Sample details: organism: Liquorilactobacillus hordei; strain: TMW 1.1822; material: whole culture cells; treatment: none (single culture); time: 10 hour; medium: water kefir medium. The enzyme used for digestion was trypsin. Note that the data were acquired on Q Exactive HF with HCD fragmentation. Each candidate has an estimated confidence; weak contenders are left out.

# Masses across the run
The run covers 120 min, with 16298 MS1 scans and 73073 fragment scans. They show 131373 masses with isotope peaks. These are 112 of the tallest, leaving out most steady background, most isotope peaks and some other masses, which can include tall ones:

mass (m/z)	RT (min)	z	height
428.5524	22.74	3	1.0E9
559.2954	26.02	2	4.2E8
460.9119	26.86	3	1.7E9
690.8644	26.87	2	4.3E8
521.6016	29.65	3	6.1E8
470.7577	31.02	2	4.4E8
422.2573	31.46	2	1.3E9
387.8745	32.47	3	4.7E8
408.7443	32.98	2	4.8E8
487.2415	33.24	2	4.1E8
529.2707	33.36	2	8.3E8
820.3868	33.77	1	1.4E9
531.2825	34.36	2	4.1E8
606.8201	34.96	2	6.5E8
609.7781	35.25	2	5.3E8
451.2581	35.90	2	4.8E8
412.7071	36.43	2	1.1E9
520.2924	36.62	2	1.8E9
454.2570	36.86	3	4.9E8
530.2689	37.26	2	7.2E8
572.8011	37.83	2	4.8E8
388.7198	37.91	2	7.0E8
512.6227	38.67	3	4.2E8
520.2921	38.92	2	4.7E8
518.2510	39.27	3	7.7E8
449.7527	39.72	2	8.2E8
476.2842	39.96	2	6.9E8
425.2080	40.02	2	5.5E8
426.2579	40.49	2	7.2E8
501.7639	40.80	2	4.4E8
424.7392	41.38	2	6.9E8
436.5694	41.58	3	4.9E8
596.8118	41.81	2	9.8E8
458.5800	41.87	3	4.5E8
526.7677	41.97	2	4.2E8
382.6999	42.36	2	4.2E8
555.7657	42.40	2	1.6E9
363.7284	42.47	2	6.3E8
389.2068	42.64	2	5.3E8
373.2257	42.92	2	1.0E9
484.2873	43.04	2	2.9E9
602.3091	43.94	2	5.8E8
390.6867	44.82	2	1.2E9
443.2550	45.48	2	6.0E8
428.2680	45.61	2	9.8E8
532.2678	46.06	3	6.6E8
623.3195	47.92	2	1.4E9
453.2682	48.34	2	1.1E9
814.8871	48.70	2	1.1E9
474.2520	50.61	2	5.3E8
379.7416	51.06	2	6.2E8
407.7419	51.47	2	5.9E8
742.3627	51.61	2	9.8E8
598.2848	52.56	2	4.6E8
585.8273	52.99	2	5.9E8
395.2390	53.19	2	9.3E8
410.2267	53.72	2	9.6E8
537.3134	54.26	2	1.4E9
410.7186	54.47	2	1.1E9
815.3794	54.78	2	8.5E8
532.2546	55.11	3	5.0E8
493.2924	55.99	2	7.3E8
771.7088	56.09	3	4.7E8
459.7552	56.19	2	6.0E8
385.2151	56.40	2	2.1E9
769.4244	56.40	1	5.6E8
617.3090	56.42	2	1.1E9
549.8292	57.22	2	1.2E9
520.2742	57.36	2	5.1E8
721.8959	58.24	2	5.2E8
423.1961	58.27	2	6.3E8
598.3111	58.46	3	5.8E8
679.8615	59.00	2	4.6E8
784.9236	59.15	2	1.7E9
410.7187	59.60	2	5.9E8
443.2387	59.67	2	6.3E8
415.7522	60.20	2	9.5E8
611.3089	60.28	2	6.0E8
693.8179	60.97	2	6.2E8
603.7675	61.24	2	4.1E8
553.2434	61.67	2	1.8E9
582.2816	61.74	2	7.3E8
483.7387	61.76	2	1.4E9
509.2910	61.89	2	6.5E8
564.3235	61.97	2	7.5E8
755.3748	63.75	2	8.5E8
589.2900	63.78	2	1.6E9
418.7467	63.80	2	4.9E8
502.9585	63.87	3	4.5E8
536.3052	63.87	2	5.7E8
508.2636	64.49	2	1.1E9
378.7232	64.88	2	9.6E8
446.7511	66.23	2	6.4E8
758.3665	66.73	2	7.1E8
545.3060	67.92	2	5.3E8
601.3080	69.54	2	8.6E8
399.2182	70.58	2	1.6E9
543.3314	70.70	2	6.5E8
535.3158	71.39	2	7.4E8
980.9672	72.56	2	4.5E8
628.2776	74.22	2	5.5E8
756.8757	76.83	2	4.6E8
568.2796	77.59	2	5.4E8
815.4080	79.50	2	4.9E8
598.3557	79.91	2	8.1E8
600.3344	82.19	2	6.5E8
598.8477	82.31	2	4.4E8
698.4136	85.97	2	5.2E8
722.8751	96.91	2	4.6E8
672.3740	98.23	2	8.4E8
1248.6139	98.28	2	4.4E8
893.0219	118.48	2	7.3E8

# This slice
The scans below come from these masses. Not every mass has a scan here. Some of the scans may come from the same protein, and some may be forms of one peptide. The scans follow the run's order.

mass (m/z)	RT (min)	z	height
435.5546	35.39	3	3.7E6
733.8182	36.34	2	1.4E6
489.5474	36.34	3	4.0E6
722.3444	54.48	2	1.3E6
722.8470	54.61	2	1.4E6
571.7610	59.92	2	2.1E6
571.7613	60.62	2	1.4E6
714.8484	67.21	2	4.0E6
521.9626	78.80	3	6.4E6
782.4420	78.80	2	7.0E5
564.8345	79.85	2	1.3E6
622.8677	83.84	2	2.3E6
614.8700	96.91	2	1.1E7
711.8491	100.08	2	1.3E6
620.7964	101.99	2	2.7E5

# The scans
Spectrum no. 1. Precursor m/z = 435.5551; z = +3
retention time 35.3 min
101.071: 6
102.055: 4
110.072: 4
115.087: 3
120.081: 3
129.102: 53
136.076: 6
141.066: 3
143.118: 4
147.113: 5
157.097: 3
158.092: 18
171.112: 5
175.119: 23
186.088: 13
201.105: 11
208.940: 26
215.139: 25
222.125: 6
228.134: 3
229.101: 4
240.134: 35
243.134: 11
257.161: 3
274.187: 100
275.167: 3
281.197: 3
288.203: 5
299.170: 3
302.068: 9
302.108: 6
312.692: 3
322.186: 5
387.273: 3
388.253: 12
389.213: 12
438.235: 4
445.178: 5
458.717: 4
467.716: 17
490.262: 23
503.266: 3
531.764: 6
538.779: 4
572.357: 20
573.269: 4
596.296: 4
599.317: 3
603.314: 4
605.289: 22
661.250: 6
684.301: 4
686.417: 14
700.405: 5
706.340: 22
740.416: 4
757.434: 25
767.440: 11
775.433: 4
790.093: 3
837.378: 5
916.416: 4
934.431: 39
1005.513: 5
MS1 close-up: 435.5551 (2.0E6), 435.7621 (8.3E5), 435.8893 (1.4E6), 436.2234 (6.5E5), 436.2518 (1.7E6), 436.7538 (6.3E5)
ID: LEKPMTDTDVR
Certainty: 0.99
Other possibilities: -
From: MerR family transcriptional regulator (BSQ49_07690, A0A3Q8CT41, Liquorilactobacillus hordei)
Ion assignments:
101.071: 6 none
102.055: 4 immonium E
110.072: 4 none
115.087: 3 none
120.081: 3 none
129.102: 53 none
136.076: 6 none
141.066: 3 none
143.118: 4 none
147.113: 5 none
157.097: 3 none
158.092: 18 y1-NH3
171.112: 5 none
175.119: 23 y1
186.088: 13 none
201.105: 11 internal PM-CO
208.940: 26 none
215.139: 25 a2
222.125: 6 none
228.134: 3 none
229.101: 4 internal PM
240.134: 35 none
243.134: 11 b2
257.161: 3 y2-NH3
274.187: 100 y2
275.167: 3 none
281.197: 3 none
288.203: 5 none
299.170: 3 none
302.068: 9 none
302.108: 6 none
312.692: 3 none
322.186: 5 none
387.273: 3 none
388.253: 12 none
389.213: 12 y3
438.235: 4 none
445.178: 5 internal PMTD
458.717: 4 none
467.716: 17 y8(2+)
490.262: 23 y4
503.266: 3 none
531.764: 6 y9(2+)
538.779: 4 none
572.357: 20 none
573.269: 4 none
596.296: 4 y10(2+)
599.317: 3 b5
603.314: 4 none
605.289: 22 y5
661.250: 6 internal PMTDTD
684.301: 4 none
686.417: 14 none
700.405: 5 none
706.340: 22 y6
740.416: 4 none
757.434: 25 none
767.440: 11 none
775.433: 4 none
790.093: 3 none
837.378: 5 y7
916.416: 4 y8-H2O
934.431: 39 y8
1005.513: 5 none

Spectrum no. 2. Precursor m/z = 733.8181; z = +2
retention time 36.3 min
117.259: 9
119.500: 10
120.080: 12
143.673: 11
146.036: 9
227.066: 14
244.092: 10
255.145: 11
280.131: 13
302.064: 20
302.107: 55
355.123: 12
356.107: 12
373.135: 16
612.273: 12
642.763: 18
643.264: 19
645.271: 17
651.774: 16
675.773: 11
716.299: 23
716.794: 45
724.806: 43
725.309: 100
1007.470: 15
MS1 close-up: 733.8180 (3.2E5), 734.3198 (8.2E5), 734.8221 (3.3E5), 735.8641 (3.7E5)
ID: QDESSFKHNNNF
Certainty: 0.90
Other possibilities: -
From: MerR family transcriptional regulator (BSQ49_07690, A0A3Q8CT41, Liquorilactobacillus hordei)
Ion assignments:
117.259: 9 none
119.500: 10 none
120.080: 12 immonium F
143.673: 11 none
146.036: 9 none
227.066: 14 b2-NH3
244.092: 10 b2
255.145: 11 none
280.131: 13 y2
302.064: 20 none
302.107: 55 none
355.123: 12 b3-H2O
356.107: 12 b3-NH3
373.135: 16 b3
612.273: 12 y10(2+)
642.763: 18 b11-NH3(2+)
643.264: 19 b11-NH3(2+)+i
645.271: 17 y5
651.774: 16 none
675.773: 11 none
716.299: 23 none
716.794: 45 none
724.806: 43 prec-H2O(2+)
725.309: 100 prec-NH3(2+)
1007.470: 15 y8

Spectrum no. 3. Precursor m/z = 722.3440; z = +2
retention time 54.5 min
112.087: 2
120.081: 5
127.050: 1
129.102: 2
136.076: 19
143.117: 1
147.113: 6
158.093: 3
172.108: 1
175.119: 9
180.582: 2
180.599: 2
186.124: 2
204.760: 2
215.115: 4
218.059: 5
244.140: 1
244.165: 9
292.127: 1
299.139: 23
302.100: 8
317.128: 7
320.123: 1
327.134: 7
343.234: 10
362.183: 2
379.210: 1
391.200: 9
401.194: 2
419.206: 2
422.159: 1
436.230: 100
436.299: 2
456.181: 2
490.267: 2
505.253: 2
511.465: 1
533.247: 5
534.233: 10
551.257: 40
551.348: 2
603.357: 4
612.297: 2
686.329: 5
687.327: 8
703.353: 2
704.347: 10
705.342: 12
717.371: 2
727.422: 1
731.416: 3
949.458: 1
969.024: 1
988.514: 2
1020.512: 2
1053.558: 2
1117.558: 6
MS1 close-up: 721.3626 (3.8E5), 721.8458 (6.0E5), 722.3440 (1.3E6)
ID: YYEEQQLVM(ox)PK
Certainty: 0.99
Other possibilities: -
From: MerR family transcriptional regulator (BSQ49_07690, A0A3Q8CT41, Liquorilactobacillus hordei)
Ion assignments:
112.087: 2 none
120.081: 5 none
127.050: 1 none
129.102: 2 y1-H2O
136.076: 19 immonium Y
143.117: 1 none
147.113: 6 y1
158.093: 3 none
172.108: 1 none
175.119: 9 none
180.582: 2 none
180.599: 2 none
186.124: 2 none
204.760: 2 none
215.115: 4 none
218.059: 5 none
244.140: 1 none
244.165: 9 y2
292.127: 1 none
299.139: 23 a2
302.100: 8 none
317.128: 7 none
320.123: 1 none
327.134: 7 b2
343.234: 10 none
362.183: 2 none
379.210: 1 none
391.200: 9 y3
401.194: 2 none
419.206: 2 none
422.159: 1 internal YEE
436.230: 100 none
436.299: 2 none
456.181: 2 b3
490.267: 2 y4
505.253: 2 none
511.465: 1 none
533.247: 5 none
534.233: 10 none
551.257: 40 none
551.348: 2 none
603.357: 4 y5
612.297: 2 none
686.329: 5 none
687.327: 8 none
703.353: 2 none
704.347: 10 none
705.342: 12 none
717.371: 2 none
727.422: 1 none
731.416: 3 y6
949.458: 1 none
969.024: 1 none
988.514: 2 y8
1020.512: 2 none
1053.558: 2 y9-CH4SO
1117.558: 6 y9

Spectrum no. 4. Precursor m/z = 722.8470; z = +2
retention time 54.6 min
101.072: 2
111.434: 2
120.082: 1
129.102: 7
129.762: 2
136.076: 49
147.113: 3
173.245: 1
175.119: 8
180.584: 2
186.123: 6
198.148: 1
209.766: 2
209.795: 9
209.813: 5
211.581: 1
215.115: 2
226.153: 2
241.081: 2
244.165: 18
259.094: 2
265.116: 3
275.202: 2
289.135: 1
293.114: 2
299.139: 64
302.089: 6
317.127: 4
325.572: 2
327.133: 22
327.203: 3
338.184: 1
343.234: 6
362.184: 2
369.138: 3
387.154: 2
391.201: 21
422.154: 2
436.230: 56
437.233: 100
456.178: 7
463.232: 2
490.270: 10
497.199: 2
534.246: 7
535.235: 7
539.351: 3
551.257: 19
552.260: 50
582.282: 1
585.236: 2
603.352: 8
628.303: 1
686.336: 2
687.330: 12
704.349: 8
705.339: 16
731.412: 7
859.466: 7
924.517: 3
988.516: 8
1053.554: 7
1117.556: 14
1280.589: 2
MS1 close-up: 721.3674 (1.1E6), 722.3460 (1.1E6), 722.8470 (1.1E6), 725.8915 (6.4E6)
ID: YYEEQQLVM(ox)PK picked at isotope +1
Certainty: 0.99
Other possibilities: -
From: MerR family transcriptional regulator (BSQ49_07690, A0A3Q8CT41, Liquorilactobacillus hordei)
Ion assignments:
101.072: 2 immonium Q
111.434: 2 none
120.082: 1 none
129.102: 7 y1-H2O
129.762: 2 none
136.076: 49 immonium Y
147.113: 3 y1
173.245: 1 none
175.119: 8 none
180.584: 2 none
186.123: 6 none
198.148: 1 none
209.766: 2 none
209.795: 9 none
209.813: 5 none
211.581: 1 none
215.115: 2 none
226.153: 2 y2-H2O
241.081: 2 none
244.165: 18 y2
259.094: 2 none
265.116: 3 none
275.202: 2 none
289.135: 1 none
293.114: 2 none
299.139: 64 a2
302.089: 6 none
317.127: 4 none
325.572: 2 none
327.133: 22 b2
327.203: 3 y3-CH4SO
338.184: 1 none
343.234: 6 none
362.184: 2 none
369.138: 3 internal EEQ-H2O
387.154: 2 internal EEQ
391.201: 21 y3
422.154: 2 internal YEE
436.230: 56 none
437.233: 100 none
456.178: 7 b3
463.232: 2 none
490.270: 10 y4
497.199: 2 none
534.246: 7 none
535.235: 7 none
539.351: 3 y5-CH4SO
551.257: 19 none
552.260: 50 none
582.282: 1 none
585.236: 2 none
603.352: 8 y5
628.303: 1 none
686.336: 2 none
687.330: 12 none
704.349: 8 none
705.339: 16 none
731.412: 7 y6
859.466: 7 y7
924.517: 3 y8-CH4SO
988.516: 8 y8
1053.554: 7 y9-CH4SO
1117.556: 14 y9
1280.589: 2 none

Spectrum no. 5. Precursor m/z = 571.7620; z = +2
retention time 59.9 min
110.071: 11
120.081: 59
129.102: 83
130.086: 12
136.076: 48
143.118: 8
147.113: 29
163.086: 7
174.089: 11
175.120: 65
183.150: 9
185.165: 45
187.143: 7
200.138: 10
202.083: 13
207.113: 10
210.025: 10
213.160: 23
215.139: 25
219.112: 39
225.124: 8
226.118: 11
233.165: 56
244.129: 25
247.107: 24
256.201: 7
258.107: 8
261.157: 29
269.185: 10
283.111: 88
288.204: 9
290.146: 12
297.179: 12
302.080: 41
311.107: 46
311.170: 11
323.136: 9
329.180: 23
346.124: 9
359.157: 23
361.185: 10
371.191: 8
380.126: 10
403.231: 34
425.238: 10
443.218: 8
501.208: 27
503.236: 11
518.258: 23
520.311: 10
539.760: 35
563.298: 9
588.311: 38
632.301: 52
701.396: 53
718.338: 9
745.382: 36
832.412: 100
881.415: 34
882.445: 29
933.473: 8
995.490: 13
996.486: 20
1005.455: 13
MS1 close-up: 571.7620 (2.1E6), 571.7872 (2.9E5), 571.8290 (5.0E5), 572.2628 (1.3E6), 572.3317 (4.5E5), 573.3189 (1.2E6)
ID: M(ox)YSLNDIDR
Certainty: 0.99
Other possibilities: -
From: MerR family transcriptional regulator (BSQ49_07690, A0A3Q8CT41, Liquorilactobacillus hordei)
Ion assignments:
110.071: 11 none
120.081: 59 none
129.102: 83 none
130.086: 12 none
136.076: 48 immonium Y
143.118: 8 none
147.113: 29 none
163.086: 7 none
174.089: 11 none
175.120: 65 y1
183.150: 9 none
185.165: 45 none
187.143: 7 none
200.138: 10 none
202.083: 13 none
207.113: 10 none
210.025: 10 none
213.160: 23 none
215.139: 25 none
219.112: 39 none
225.124: 8 none
226.118: 11 none
233.165: 56 none
244.129: 25 none
247.107: 24 b2-CH4SO
256.201: 7 none
258.107: 8 none
261.157: 29 none
269.185: 10 none
283.111: 88 a2
288.204: 9 none
290.146: 12 y2
297.179: 12 none
302.080: 41 none
311.107: 46 b2
311.170: 11 none
323.136: 9 none
329.180: 23 none
346.124: 9 none
359.157: 23 none
361.185: 10 none
371.191: 8 none
380.126: 10 b3-H2O
403.231: 34 y3
425.238: 10 none
443.218: 8 none
501.208: 27 none
503.236: 11 none
518.258: 23 y4
520.311: 10 none
539.760: 35 prec-CH4SO(2+)
563.298: 9 none
588.311: 38 none
632.301: 52 y5
701.396: 53 none
718.338: 9 none
745.382: 36 y6
832.412: 100 y7
881.415: 34 none
882.445: 29 none
933.473: 8 none
995.490: 13 y8
996.486: 20 none
1005.455: 13 none

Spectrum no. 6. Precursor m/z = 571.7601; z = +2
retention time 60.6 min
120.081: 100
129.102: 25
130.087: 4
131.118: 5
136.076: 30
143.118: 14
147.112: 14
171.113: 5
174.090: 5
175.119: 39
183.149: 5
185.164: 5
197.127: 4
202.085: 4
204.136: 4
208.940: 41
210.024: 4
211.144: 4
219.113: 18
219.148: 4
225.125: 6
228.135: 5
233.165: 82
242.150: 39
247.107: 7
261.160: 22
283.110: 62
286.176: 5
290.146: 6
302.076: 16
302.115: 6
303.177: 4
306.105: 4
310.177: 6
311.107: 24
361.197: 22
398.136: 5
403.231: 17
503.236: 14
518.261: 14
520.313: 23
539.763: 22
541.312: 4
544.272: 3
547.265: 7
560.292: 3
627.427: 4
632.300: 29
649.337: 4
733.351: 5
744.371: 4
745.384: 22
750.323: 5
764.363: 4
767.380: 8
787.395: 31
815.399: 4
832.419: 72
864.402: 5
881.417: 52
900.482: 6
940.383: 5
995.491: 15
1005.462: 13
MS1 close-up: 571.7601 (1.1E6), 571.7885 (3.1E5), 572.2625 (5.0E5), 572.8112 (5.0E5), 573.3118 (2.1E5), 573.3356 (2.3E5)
The same precursor as scan 5. Recurring here: that scan's y1, y2, y3, y4, y5, y6, y7 and y8.
ID: M(ox)YSLNDIDR
Certainty: 0.99
Other possibilities: -
From: MerR family transcriptional regulator (BSQ49_07690, A0A3Q8CT41, Liquorilactobacillus hordei)
Ion assignments:
120.081: 100 none
129.102: 25 none
130.087: 4 none
131.118: 5 none
136.076: 30 immonium Y
143.118: 14 none
147.112: 14 none
171.113: 5 none
174.090: 5 none
175.119: 39 y1
183.149: 5 none
185.164: 5 none
197.127: 4 none
202.085: 4 none
204.136: 4 none
208.940: 41 none
210.024: 4 none
211.144: 4 none
219.113: 18 none
219.148: 4 none
225.125: 6 none
228.135: 5 none
233.165: 82 none
242.150: 39 none
247.107: 7 b2-CH4SO
261.160: 22 none
283.110: 62 a2
286.176: 5 none
290.146: 6 y2
302.076: 16 none
302.115: 6 none
303.177: 4 none
306.105: 4 none
310.177: 6 none
311.107: 24 b2
361.197: 22 none
398.136: 5 b3
403.231: 17 y3
503.236: 14 none
518.261: 14 y4
520.313: 23 none
539.763: 22 prec-CH4SO(2+)
541.312: 4 none
544.272: 3 none
547.265: 7 none
560.292: 3 none
627.427: 4 none
632.300: 29 y5
649.337: 4 none
733.351: 5 none
744.371: 4 none
745.384: 22 y6
750.323: 5 none
764.363: 4 none
767.380: 8 none
787.395: 31 none
815.399: 4 y7-NH3
832.419: 72 y7
864.402: 5 none
881.417: 52 none
900.482: 6 none
940.383: 5 none
995.491: 15 y8
1005.462: 13 none

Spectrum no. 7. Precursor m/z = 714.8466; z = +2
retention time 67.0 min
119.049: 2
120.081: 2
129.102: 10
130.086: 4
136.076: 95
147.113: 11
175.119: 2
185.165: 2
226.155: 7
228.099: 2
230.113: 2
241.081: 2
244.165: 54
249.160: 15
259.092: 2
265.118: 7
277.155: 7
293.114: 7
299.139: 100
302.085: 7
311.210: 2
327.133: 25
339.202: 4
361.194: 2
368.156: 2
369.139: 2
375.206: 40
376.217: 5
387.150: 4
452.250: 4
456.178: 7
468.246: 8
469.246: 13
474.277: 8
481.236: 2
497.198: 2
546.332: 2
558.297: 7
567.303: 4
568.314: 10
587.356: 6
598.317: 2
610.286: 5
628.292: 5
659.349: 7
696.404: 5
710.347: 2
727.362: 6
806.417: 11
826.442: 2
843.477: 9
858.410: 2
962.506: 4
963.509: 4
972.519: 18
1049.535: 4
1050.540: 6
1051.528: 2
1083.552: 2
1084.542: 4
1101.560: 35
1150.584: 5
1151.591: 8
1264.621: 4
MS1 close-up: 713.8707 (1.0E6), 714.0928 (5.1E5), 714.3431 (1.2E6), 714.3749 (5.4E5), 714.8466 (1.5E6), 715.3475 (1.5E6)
ID: YYEEQQLVMPK picked at isotope +1
Certainty: 0.99
Other possibilities: -
From: MerR family transcriptional regulator (BSQ49_07690, A0A3Q8CT41, Liquorilactobacillus hordei)
Ion assignments:
119.049: 2 none
120.081: 2 none
129.102: 10 y1-H2O
130.086: 4 y1-NH3
136.076: 95 immonium Y
147.113: 11 y1
175.119: 2 none
185.165: 2 none
226.155: 7 y2-H2O
228.099: 2 none
230.113: 2 none
241.081: 2 internal EE-H2O
244.165: 54 y2
249.160: 15 none
259.092: 2 internal EE
265.118: 7 internal YE-CO
277.155: 7 none
293.114: 7 internal YE
299.139: 100 a2
302.085: 7 none
311.210: 2 none
327.133: 25 b2
339.202: 4 none
361.194: 2 none
368.156: 2 none
369.139: 2 internal EEQ-H2O
375.206: 40 y3
376.217: 5 none
387.150: 4 internal EEQ
452.250: 4 none
456.178: 7 b3
468.246: 8 none
469.246: 13 none
474.277: 8 y4
481.236: 2 none
497.198: 2 none
546.332: 2 none
558.297: 7 none
567.303: 4 none
568.314: 10 none
587.356: 6 y5
598.317: 2 none
610.286: 5 none
628.292: 5 none
659.349: 7 none
696.404: 5 none
710.347: 2 none
727.362: 6 none
806.417: 11 none
826.442: 2 y7-NH3
843.477: 9 y7
858.410: 2 none
962.506: 4 none
963.509: 4 none
972.519: 18 y8
1049.535: 4 none
1050.540: 6 none
1051.528: 2 none
1083.552: 2 y9-H2O
1084.542: 4 y9-NH3
1101.560: 35 y9
1150.584: 5 none
1151.591: 8 none
1264.621: 4 y10

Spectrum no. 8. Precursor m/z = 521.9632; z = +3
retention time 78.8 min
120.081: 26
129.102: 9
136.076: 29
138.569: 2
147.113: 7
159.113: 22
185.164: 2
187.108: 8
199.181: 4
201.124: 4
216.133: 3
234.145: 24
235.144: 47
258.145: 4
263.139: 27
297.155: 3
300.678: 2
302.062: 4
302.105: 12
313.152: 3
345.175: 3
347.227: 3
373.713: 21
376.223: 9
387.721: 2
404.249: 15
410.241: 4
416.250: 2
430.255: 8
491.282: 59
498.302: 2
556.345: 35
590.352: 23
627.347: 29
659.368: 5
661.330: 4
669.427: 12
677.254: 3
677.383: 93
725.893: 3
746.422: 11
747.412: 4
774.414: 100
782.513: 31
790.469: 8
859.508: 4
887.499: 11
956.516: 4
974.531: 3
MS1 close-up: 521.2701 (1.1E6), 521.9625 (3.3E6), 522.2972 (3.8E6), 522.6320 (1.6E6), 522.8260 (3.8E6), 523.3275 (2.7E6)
ID: ILRDEFISVSGLSK
Certainty: 0.99
Other possibilities: -
From: MerR family transcriptional regulator (BSQ49_07690, A0A3Q8CT41, Liquorilactobacillus hordei)
Ion assignments:
120.081: 26 immonium F
129.102: 9 y1-H2O
136.076: 29 none
138.569: 2 none
147.113: 7 y1
159.113: 22 internal SV-CO
185.164: 2 none
187.108: 8 internal SV
199.181: 4 a2
201.124: 4 internal IS
216.133: 3 y2-H2O
234.145: 24 y2
235.144: 47 none
258.145: 4 internal SGL
263.139: 27 none
297.155: 3 none
300.678: 2 none
302.062: 4 none
302.105: 12 none
313.152: 3 none
345.175: 3 internal SGLS
347.227: 3 y3
373.713: 21 none
376.223: 9 none
387.721: 2 none
404.249: 15 y4
410.241: 4 none
416.250: 2 none
430.255: 8 none
491.282: 59 y5
498.302: 2 b4
556.345: 35 none
590.352: 23 y6
627.347: 29 b5
659.368: 5 y7-H2O
661.330: 4 none
669.427: 12 none
677.254: 3 none
677.383: 93 y7
725.893: 3 y13(2+)
746.422: 11 a6
747.412: 4 none
774.414: 100 b6
782.513: 31 none
790.469: 8 y8
859.508: 4 a7
887.499: 11 b7
956.516: 4 b8-H2O
974.531: 3 b8
Further peaks fit a co-eluting peptide: YVIIPQALK (2+), giving b2 263.139, b3 376.223, y5 556.345, y6 669.427, y7 782.513

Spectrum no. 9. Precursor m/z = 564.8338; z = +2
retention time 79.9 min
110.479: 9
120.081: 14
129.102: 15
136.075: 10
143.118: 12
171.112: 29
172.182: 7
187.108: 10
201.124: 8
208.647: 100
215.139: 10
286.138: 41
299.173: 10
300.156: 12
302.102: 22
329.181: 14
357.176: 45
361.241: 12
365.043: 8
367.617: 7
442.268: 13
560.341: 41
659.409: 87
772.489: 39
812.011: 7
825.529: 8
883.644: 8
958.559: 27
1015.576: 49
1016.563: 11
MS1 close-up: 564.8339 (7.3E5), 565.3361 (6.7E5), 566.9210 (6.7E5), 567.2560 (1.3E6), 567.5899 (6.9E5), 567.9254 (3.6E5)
ID: IGDAIVAQLTK
Certainty: 0.99
Other possibilities: -
From: Transketolase (BSQ49_05770, A0A3Q8C9J1, Liquorilactobacillus hordei)
Ion assignments:
110.479: 9 none
120.081: 14 none
129.102: 15 y1-H2O
136.075: 10 none
143.118: 12 a2
171.112: 29 b2
172.182: 7 none
187.108: 10 none
201.124: 8 none
208.647: 100 none
215.139: 10 internal LT
286.138: 41 b3
299.173: 10 internal VAQ
300.156: 12 internal DAI
302.102: 22 none
329.181: 14 a4
357.176: 45 b4
361.241: 12 y3
365.043: 8 none
367.617: 7 none
442.268: 13 none
560.341: 41 y5
659.409: 87 y6
772.489: 39 y7
812.011: 7 none
825.529: 8 y8-H2O
883.644: 8 none
958.559: 27 y9
1015.576: 49 y10
1016.563: 11 none

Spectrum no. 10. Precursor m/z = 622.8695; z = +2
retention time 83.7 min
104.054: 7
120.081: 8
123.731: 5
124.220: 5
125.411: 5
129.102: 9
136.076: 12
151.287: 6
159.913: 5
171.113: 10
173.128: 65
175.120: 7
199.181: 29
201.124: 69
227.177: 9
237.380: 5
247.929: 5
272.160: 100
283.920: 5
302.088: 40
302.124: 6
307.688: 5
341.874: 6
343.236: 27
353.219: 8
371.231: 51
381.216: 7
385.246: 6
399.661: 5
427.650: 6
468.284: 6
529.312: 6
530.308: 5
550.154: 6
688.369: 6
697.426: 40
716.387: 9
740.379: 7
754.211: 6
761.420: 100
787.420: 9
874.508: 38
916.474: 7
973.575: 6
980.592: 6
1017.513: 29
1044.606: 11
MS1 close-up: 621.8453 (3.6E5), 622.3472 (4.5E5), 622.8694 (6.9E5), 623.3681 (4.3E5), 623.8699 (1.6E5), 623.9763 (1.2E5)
ID: SLAVLPIGTVM(ox)K
Certainty: 0.90
Other possibilities: -
From: MerR family transcriptional regulator (BSQ49_07690, A0A3Q8CT41, Liquorilactobacillus hordei)
Ion assignments:
104.054: 7 immonium M
120.081: 8 none
123.731: 5 none
124.220: 5 none
125.411: 5 none
129.102: 9 y1-H2O
136.076: 12 none
151.287: 6 none
159.913: 5 none
171.113: 10 internal AV
173.128: 65 a2
175.120: 7 none
199.181: 29 none
201.124: 69 b2
227.177: 9 none
237.380: 5 none
247.929: 5 none
272.160: 100 b3
283.920: 5 none
302.088: 40 none
302.124: 6 none
307.688: 5 none
341.874: 6 none
343.236: 27 a4
353.219: 8 b4-H2O
371.231: 51 b4
381.216: 7 y7(2+)
385.246: 6 none
399.661: 5 none
427.650: 6 none
468.284: 6 internal PIGTV
529.312: 6 none
530.308: 5 none
550.154: 6 none
688.369: 6 none
697.426: 40 y7-CH4SO
716.387: 9 none
740.379: 7 none
754.211: 6 none
761.420: 100 y7
787.420: 9 none
874.508: 38 y8
916.474: 7 none
973.575: 6 y9
980.592: 6 none
1017.513: 29 none
1044.606: 11 y10

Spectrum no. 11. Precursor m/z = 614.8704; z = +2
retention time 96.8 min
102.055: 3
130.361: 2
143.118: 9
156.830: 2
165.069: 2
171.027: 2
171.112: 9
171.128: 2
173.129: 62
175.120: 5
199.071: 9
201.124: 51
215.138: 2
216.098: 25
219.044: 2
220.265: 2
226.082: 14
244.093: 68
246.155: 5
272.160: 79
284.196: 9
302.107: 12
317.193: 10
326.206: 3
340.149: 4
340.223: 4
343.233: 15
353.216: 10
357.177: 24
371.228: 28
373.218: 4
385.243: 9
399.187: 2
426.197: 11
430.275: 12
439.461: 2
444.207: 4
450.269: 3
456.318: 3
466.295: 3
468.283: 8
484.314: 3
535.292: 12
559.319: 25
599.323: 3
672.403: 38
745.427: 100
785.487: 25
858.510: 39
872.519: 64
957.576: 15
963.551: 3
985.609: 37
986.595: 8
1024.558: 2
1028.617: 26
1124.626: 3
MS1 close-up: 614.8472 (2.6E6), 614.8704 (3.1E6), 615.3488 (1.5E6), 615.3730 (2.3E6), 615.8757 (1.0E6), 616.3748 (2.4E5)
Against scan 10, this peptide measures about 16.00 Da lighter. The peaks in common include scan 10's b2, b3 and b4. Shifted by that mass, divided by the ion's charge: scan 10's y7 to 745.427, y7(2+) to 373.218, y8 to 858.510, y9 to 957.576, y10 to 1028.617.
ID: SLAVLPIGTVMK
Certainty: 0.90
Other possibilities: -
From: MerR family transcriptional regulator (BSQ49_07690, A0A3Q8CT41, Liquorilactobacillus hordei)
Ion assignments:
102.055: 3 none
130.361: 2 none
143.118: 9 internal AV-CO
156.830: 2 none
165.069: 2 none
171.027: 2 none
171.112: 9 internal AV
171.128: 2 none
173.129: 62 a2
175.120: 5 none
199.071: 9 none
201.124: 51 b2
215.138: 2 none
216.098: 25 none
219.044: 2 none
220.265: 2 none
226.082: 14 none
244.093: 68 none
246.155: 5 none
272.160: 79 b3
284.196: 9 internal LAV
302.107: 12 none
317.193: 10 none
326.206: 3 none
340.149: 4 none
340.223: 4 none
343.233: 15 a4
353.216: 10 b4-H2O
357.177: 24 none
371.228: 28 b4
373.218: 4 y7(2+)
385.243: 9 none
399.187: 2 none
426.197: 11 none
430.275: 12 none
439.461: 2 none
444.207: 4 none
450.269: 3 none
456.318: 3 a5
466.295: 3 b5-H2O
468.283: 8 internal PIGTV
484.314: 3 b5
535.292: 12 y5
559.319: 25 none
599.323: 3 internal PIGTVM
672.403: 38 none
745.427: 100 y7
785.487: 25 none
858.510: 39 y8
872.519: 64 none
957.576: 15 y9
963.551: 3 none
985.609: 37 none
986.595: 8 none
1024.558: 2 none
1028.617: 26 y10
1124.626: 3 none
Further peaks fit a co-eluting peptide: NELSLLEIAAR (2+), giving y1 175.120, b2 244.093, y2 246.155, y3 317.193, b3 357.177, y4 430.275, b4 444.207, y5 559.319, y6 672.403, y7 785.487, y8 872.519, y9 985.609

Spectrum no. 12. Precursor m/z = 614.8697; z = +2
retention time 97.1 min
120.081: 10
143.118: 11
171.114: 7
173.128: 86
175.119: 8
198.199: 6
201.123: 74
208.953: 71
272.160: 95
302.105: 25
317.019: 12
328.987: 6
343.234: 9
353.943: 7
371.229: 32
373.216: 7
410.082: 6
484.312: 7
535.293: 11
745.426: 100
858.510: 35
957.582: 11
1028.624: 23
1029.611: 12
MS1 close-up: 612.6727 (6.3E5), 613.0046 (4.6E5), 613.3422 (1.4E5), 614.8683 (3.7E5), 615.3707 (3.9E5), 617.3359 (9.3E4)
Same precursor as scan 11 and at about the same time. The peaks in common include that scan's b4, b5, y5, y7, y7(2+), y8, y9 and y10.
ID: SLAVLPIGTVMK
Certainty: 0.90
Other possibilities: -
From: MerR family transcriptional regulator (BSQ49_07690, A0A3Q8CT41, Liquorilactobacillus hordei)
Ion assignments:
120.081: 10 none
143.118: 11 internal AV-CO
171.114: 7 internal AV
173.128: 86 a2
175.119: 8 none
198.199: 6 none
201.123: 74 b2
208.953: 71 none
272.160: 95 b3
302.105: 25 none
317.019: 12 none
328.987: 6 none
343.234: 9 a4
353.943: 7 none
371.229: 32 b4
373.216: 7 y7(2+)
410.082: 6 none
484.312: 7 b5
535.293: 11 y5
745.426: 100 y7
858.510: 35 y8
957.582: 11 y9
1028.624: 23 y10
1029.611: 12 none

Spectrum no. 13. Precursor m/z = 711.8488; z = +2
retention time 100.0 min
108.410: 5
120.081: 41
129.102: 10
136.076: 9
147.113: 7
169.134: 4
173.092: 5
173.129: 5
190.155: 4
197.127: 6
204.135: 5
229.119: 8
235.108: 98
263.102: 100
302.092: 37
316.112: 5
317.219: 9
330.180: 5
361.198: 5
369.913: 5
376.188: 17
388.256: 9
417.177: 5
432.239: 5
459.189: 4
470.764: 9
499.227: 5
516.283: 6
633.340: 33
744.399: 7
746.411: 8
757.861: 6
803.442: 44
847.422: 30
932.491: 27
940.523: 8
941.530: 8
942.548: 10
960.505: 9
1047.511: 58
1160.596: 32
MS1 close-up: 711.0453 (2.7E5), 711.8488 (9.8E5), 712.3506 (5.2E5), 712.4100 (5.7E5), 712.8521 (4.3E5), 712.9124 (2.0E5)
ID: DFLDEGINMAGIK
Certainty: 0.99
Other possibilities: -
From: MerR family transcriptional regulator (BSQ49_07690, A0A3Q8CT41, Liquorilactobacillus hordei)
Ion assignments:
108.410: 5 none
120.081: 41 immonium F
129.102: 10 y1-H2O
136.076: 9 none
147.113: 7 y1
169.134: 4 none
173.092: 5 none
173.129: 5 none
190.155: 4 none
197.127: 6 none
204.135: 5 none
229.119: 8 internal LD
235.108: 98 a2
263.102: 100 b2
302.092: 37 none
316.112: 5 none
317.219: 9 y3
330.180: 5 none
361.198: 5 none
369.913: 5 none
376.188: 17 b3
388.256: 9 y4
417.177: 5 none
432.239: 5 none
459.189: 4 none
470.764: 9 none
499.227: 5 none
516.283: 6 none
633.340: 33 y6
744.399: 7 none
746.411: 8 none
757.861: 6 none
803.442: 44 y8
847.422: 30 none
932.491: 27 y9
940.523: 8 none
941.530: 8 none
942.548: 10 none
960.505: 9 none
1047.511: 58 y10
1160.596: 32 y11

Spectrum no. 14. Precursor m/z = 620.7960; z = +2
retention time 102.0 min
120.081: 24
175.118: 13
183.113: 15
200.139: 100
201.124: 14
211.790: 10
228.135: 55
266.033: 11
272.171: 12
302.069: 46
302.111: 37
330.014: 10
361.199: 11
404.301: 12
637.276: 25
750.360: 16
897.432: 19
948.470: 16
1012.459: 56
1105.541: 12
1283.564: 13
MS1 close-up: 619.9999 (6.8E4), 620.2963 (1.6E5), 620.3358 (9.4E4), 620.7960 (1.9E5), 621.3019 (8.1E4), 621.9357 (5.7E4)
ID: no confident match

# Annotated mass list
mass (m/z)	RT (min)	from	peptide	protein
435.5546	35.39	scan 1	LEKPMTDTDVR	MerR family transcriptional regulator (A0A3Q8CT41)
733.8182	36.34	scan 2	QDESSFKHNNNF	MerR family transcriptional regulator (A0A3Q8CT41)
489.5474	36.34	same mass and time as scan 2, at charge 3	QDESSFKHNNNF	MerR family transcriptional regulator (A0A3Q8CT41)
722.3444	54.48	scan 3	YYEEQQLVM(ox)PK	MerR family transcriptional regulator (A0A3Q8CT41)
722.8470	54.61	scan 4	YYEEQQLVM(ox)PK picked at isotope +1	MerR family transcriptional regulator (A0A3Q8CT41)
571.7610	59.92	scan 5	M(ox)YSLNDIDR	MerR family transcriptional regulator (A0A3Q8CT41)
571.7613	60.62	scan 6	M(ox)YSLNDIDR	MerR family transcriptional regulator (A0A3Q8CT41)
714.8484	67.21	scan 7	YYEEQQLVMPK picked at isotope +1	MerR family transcriptional regulator (A0A3Q8CT41)
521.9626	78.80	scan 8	ILRDEFISVSGLSK	MerR family transcriptional regulator (A0A3Q8CT41)
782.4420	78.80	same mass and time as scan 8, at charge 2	ILRDEFISVSGLSK	MerR family transcriptional regulator (A0A3Q8CT41)
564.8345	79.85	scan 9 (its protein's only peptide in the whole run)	IGDAIVAQLTK	Transketolase (A0A3Q8C9J1) (rests on one peptide)
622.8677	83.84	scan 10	SLAVLPIGTVM(ox)K	MerR family transcriptional regulator (A0A3Q8CT41)
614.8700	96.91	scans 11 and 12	SLAVLPIGTVMK	MerR family transcriptional regulator (A0A3Q8CT41)
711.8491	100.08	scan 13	DFLDEGINMAGIK	MerR family transcriptional regulator (A0A3Q8CT41)
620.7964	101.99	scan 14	no label	-

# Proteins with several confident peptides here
- Scans 1, 2, 3, 4, 5, 6, 7, 8, 10, 11, 12 and 13: 7 peptides of MerR family transcriptional regulator (BSQ49_07690, A0A3Q8CT41, Liquorilactobacillus hordei). These scans cover residues 9-20, 31-41, 49-57, 63-75, 92-102 and 104-129 of its 129 residues.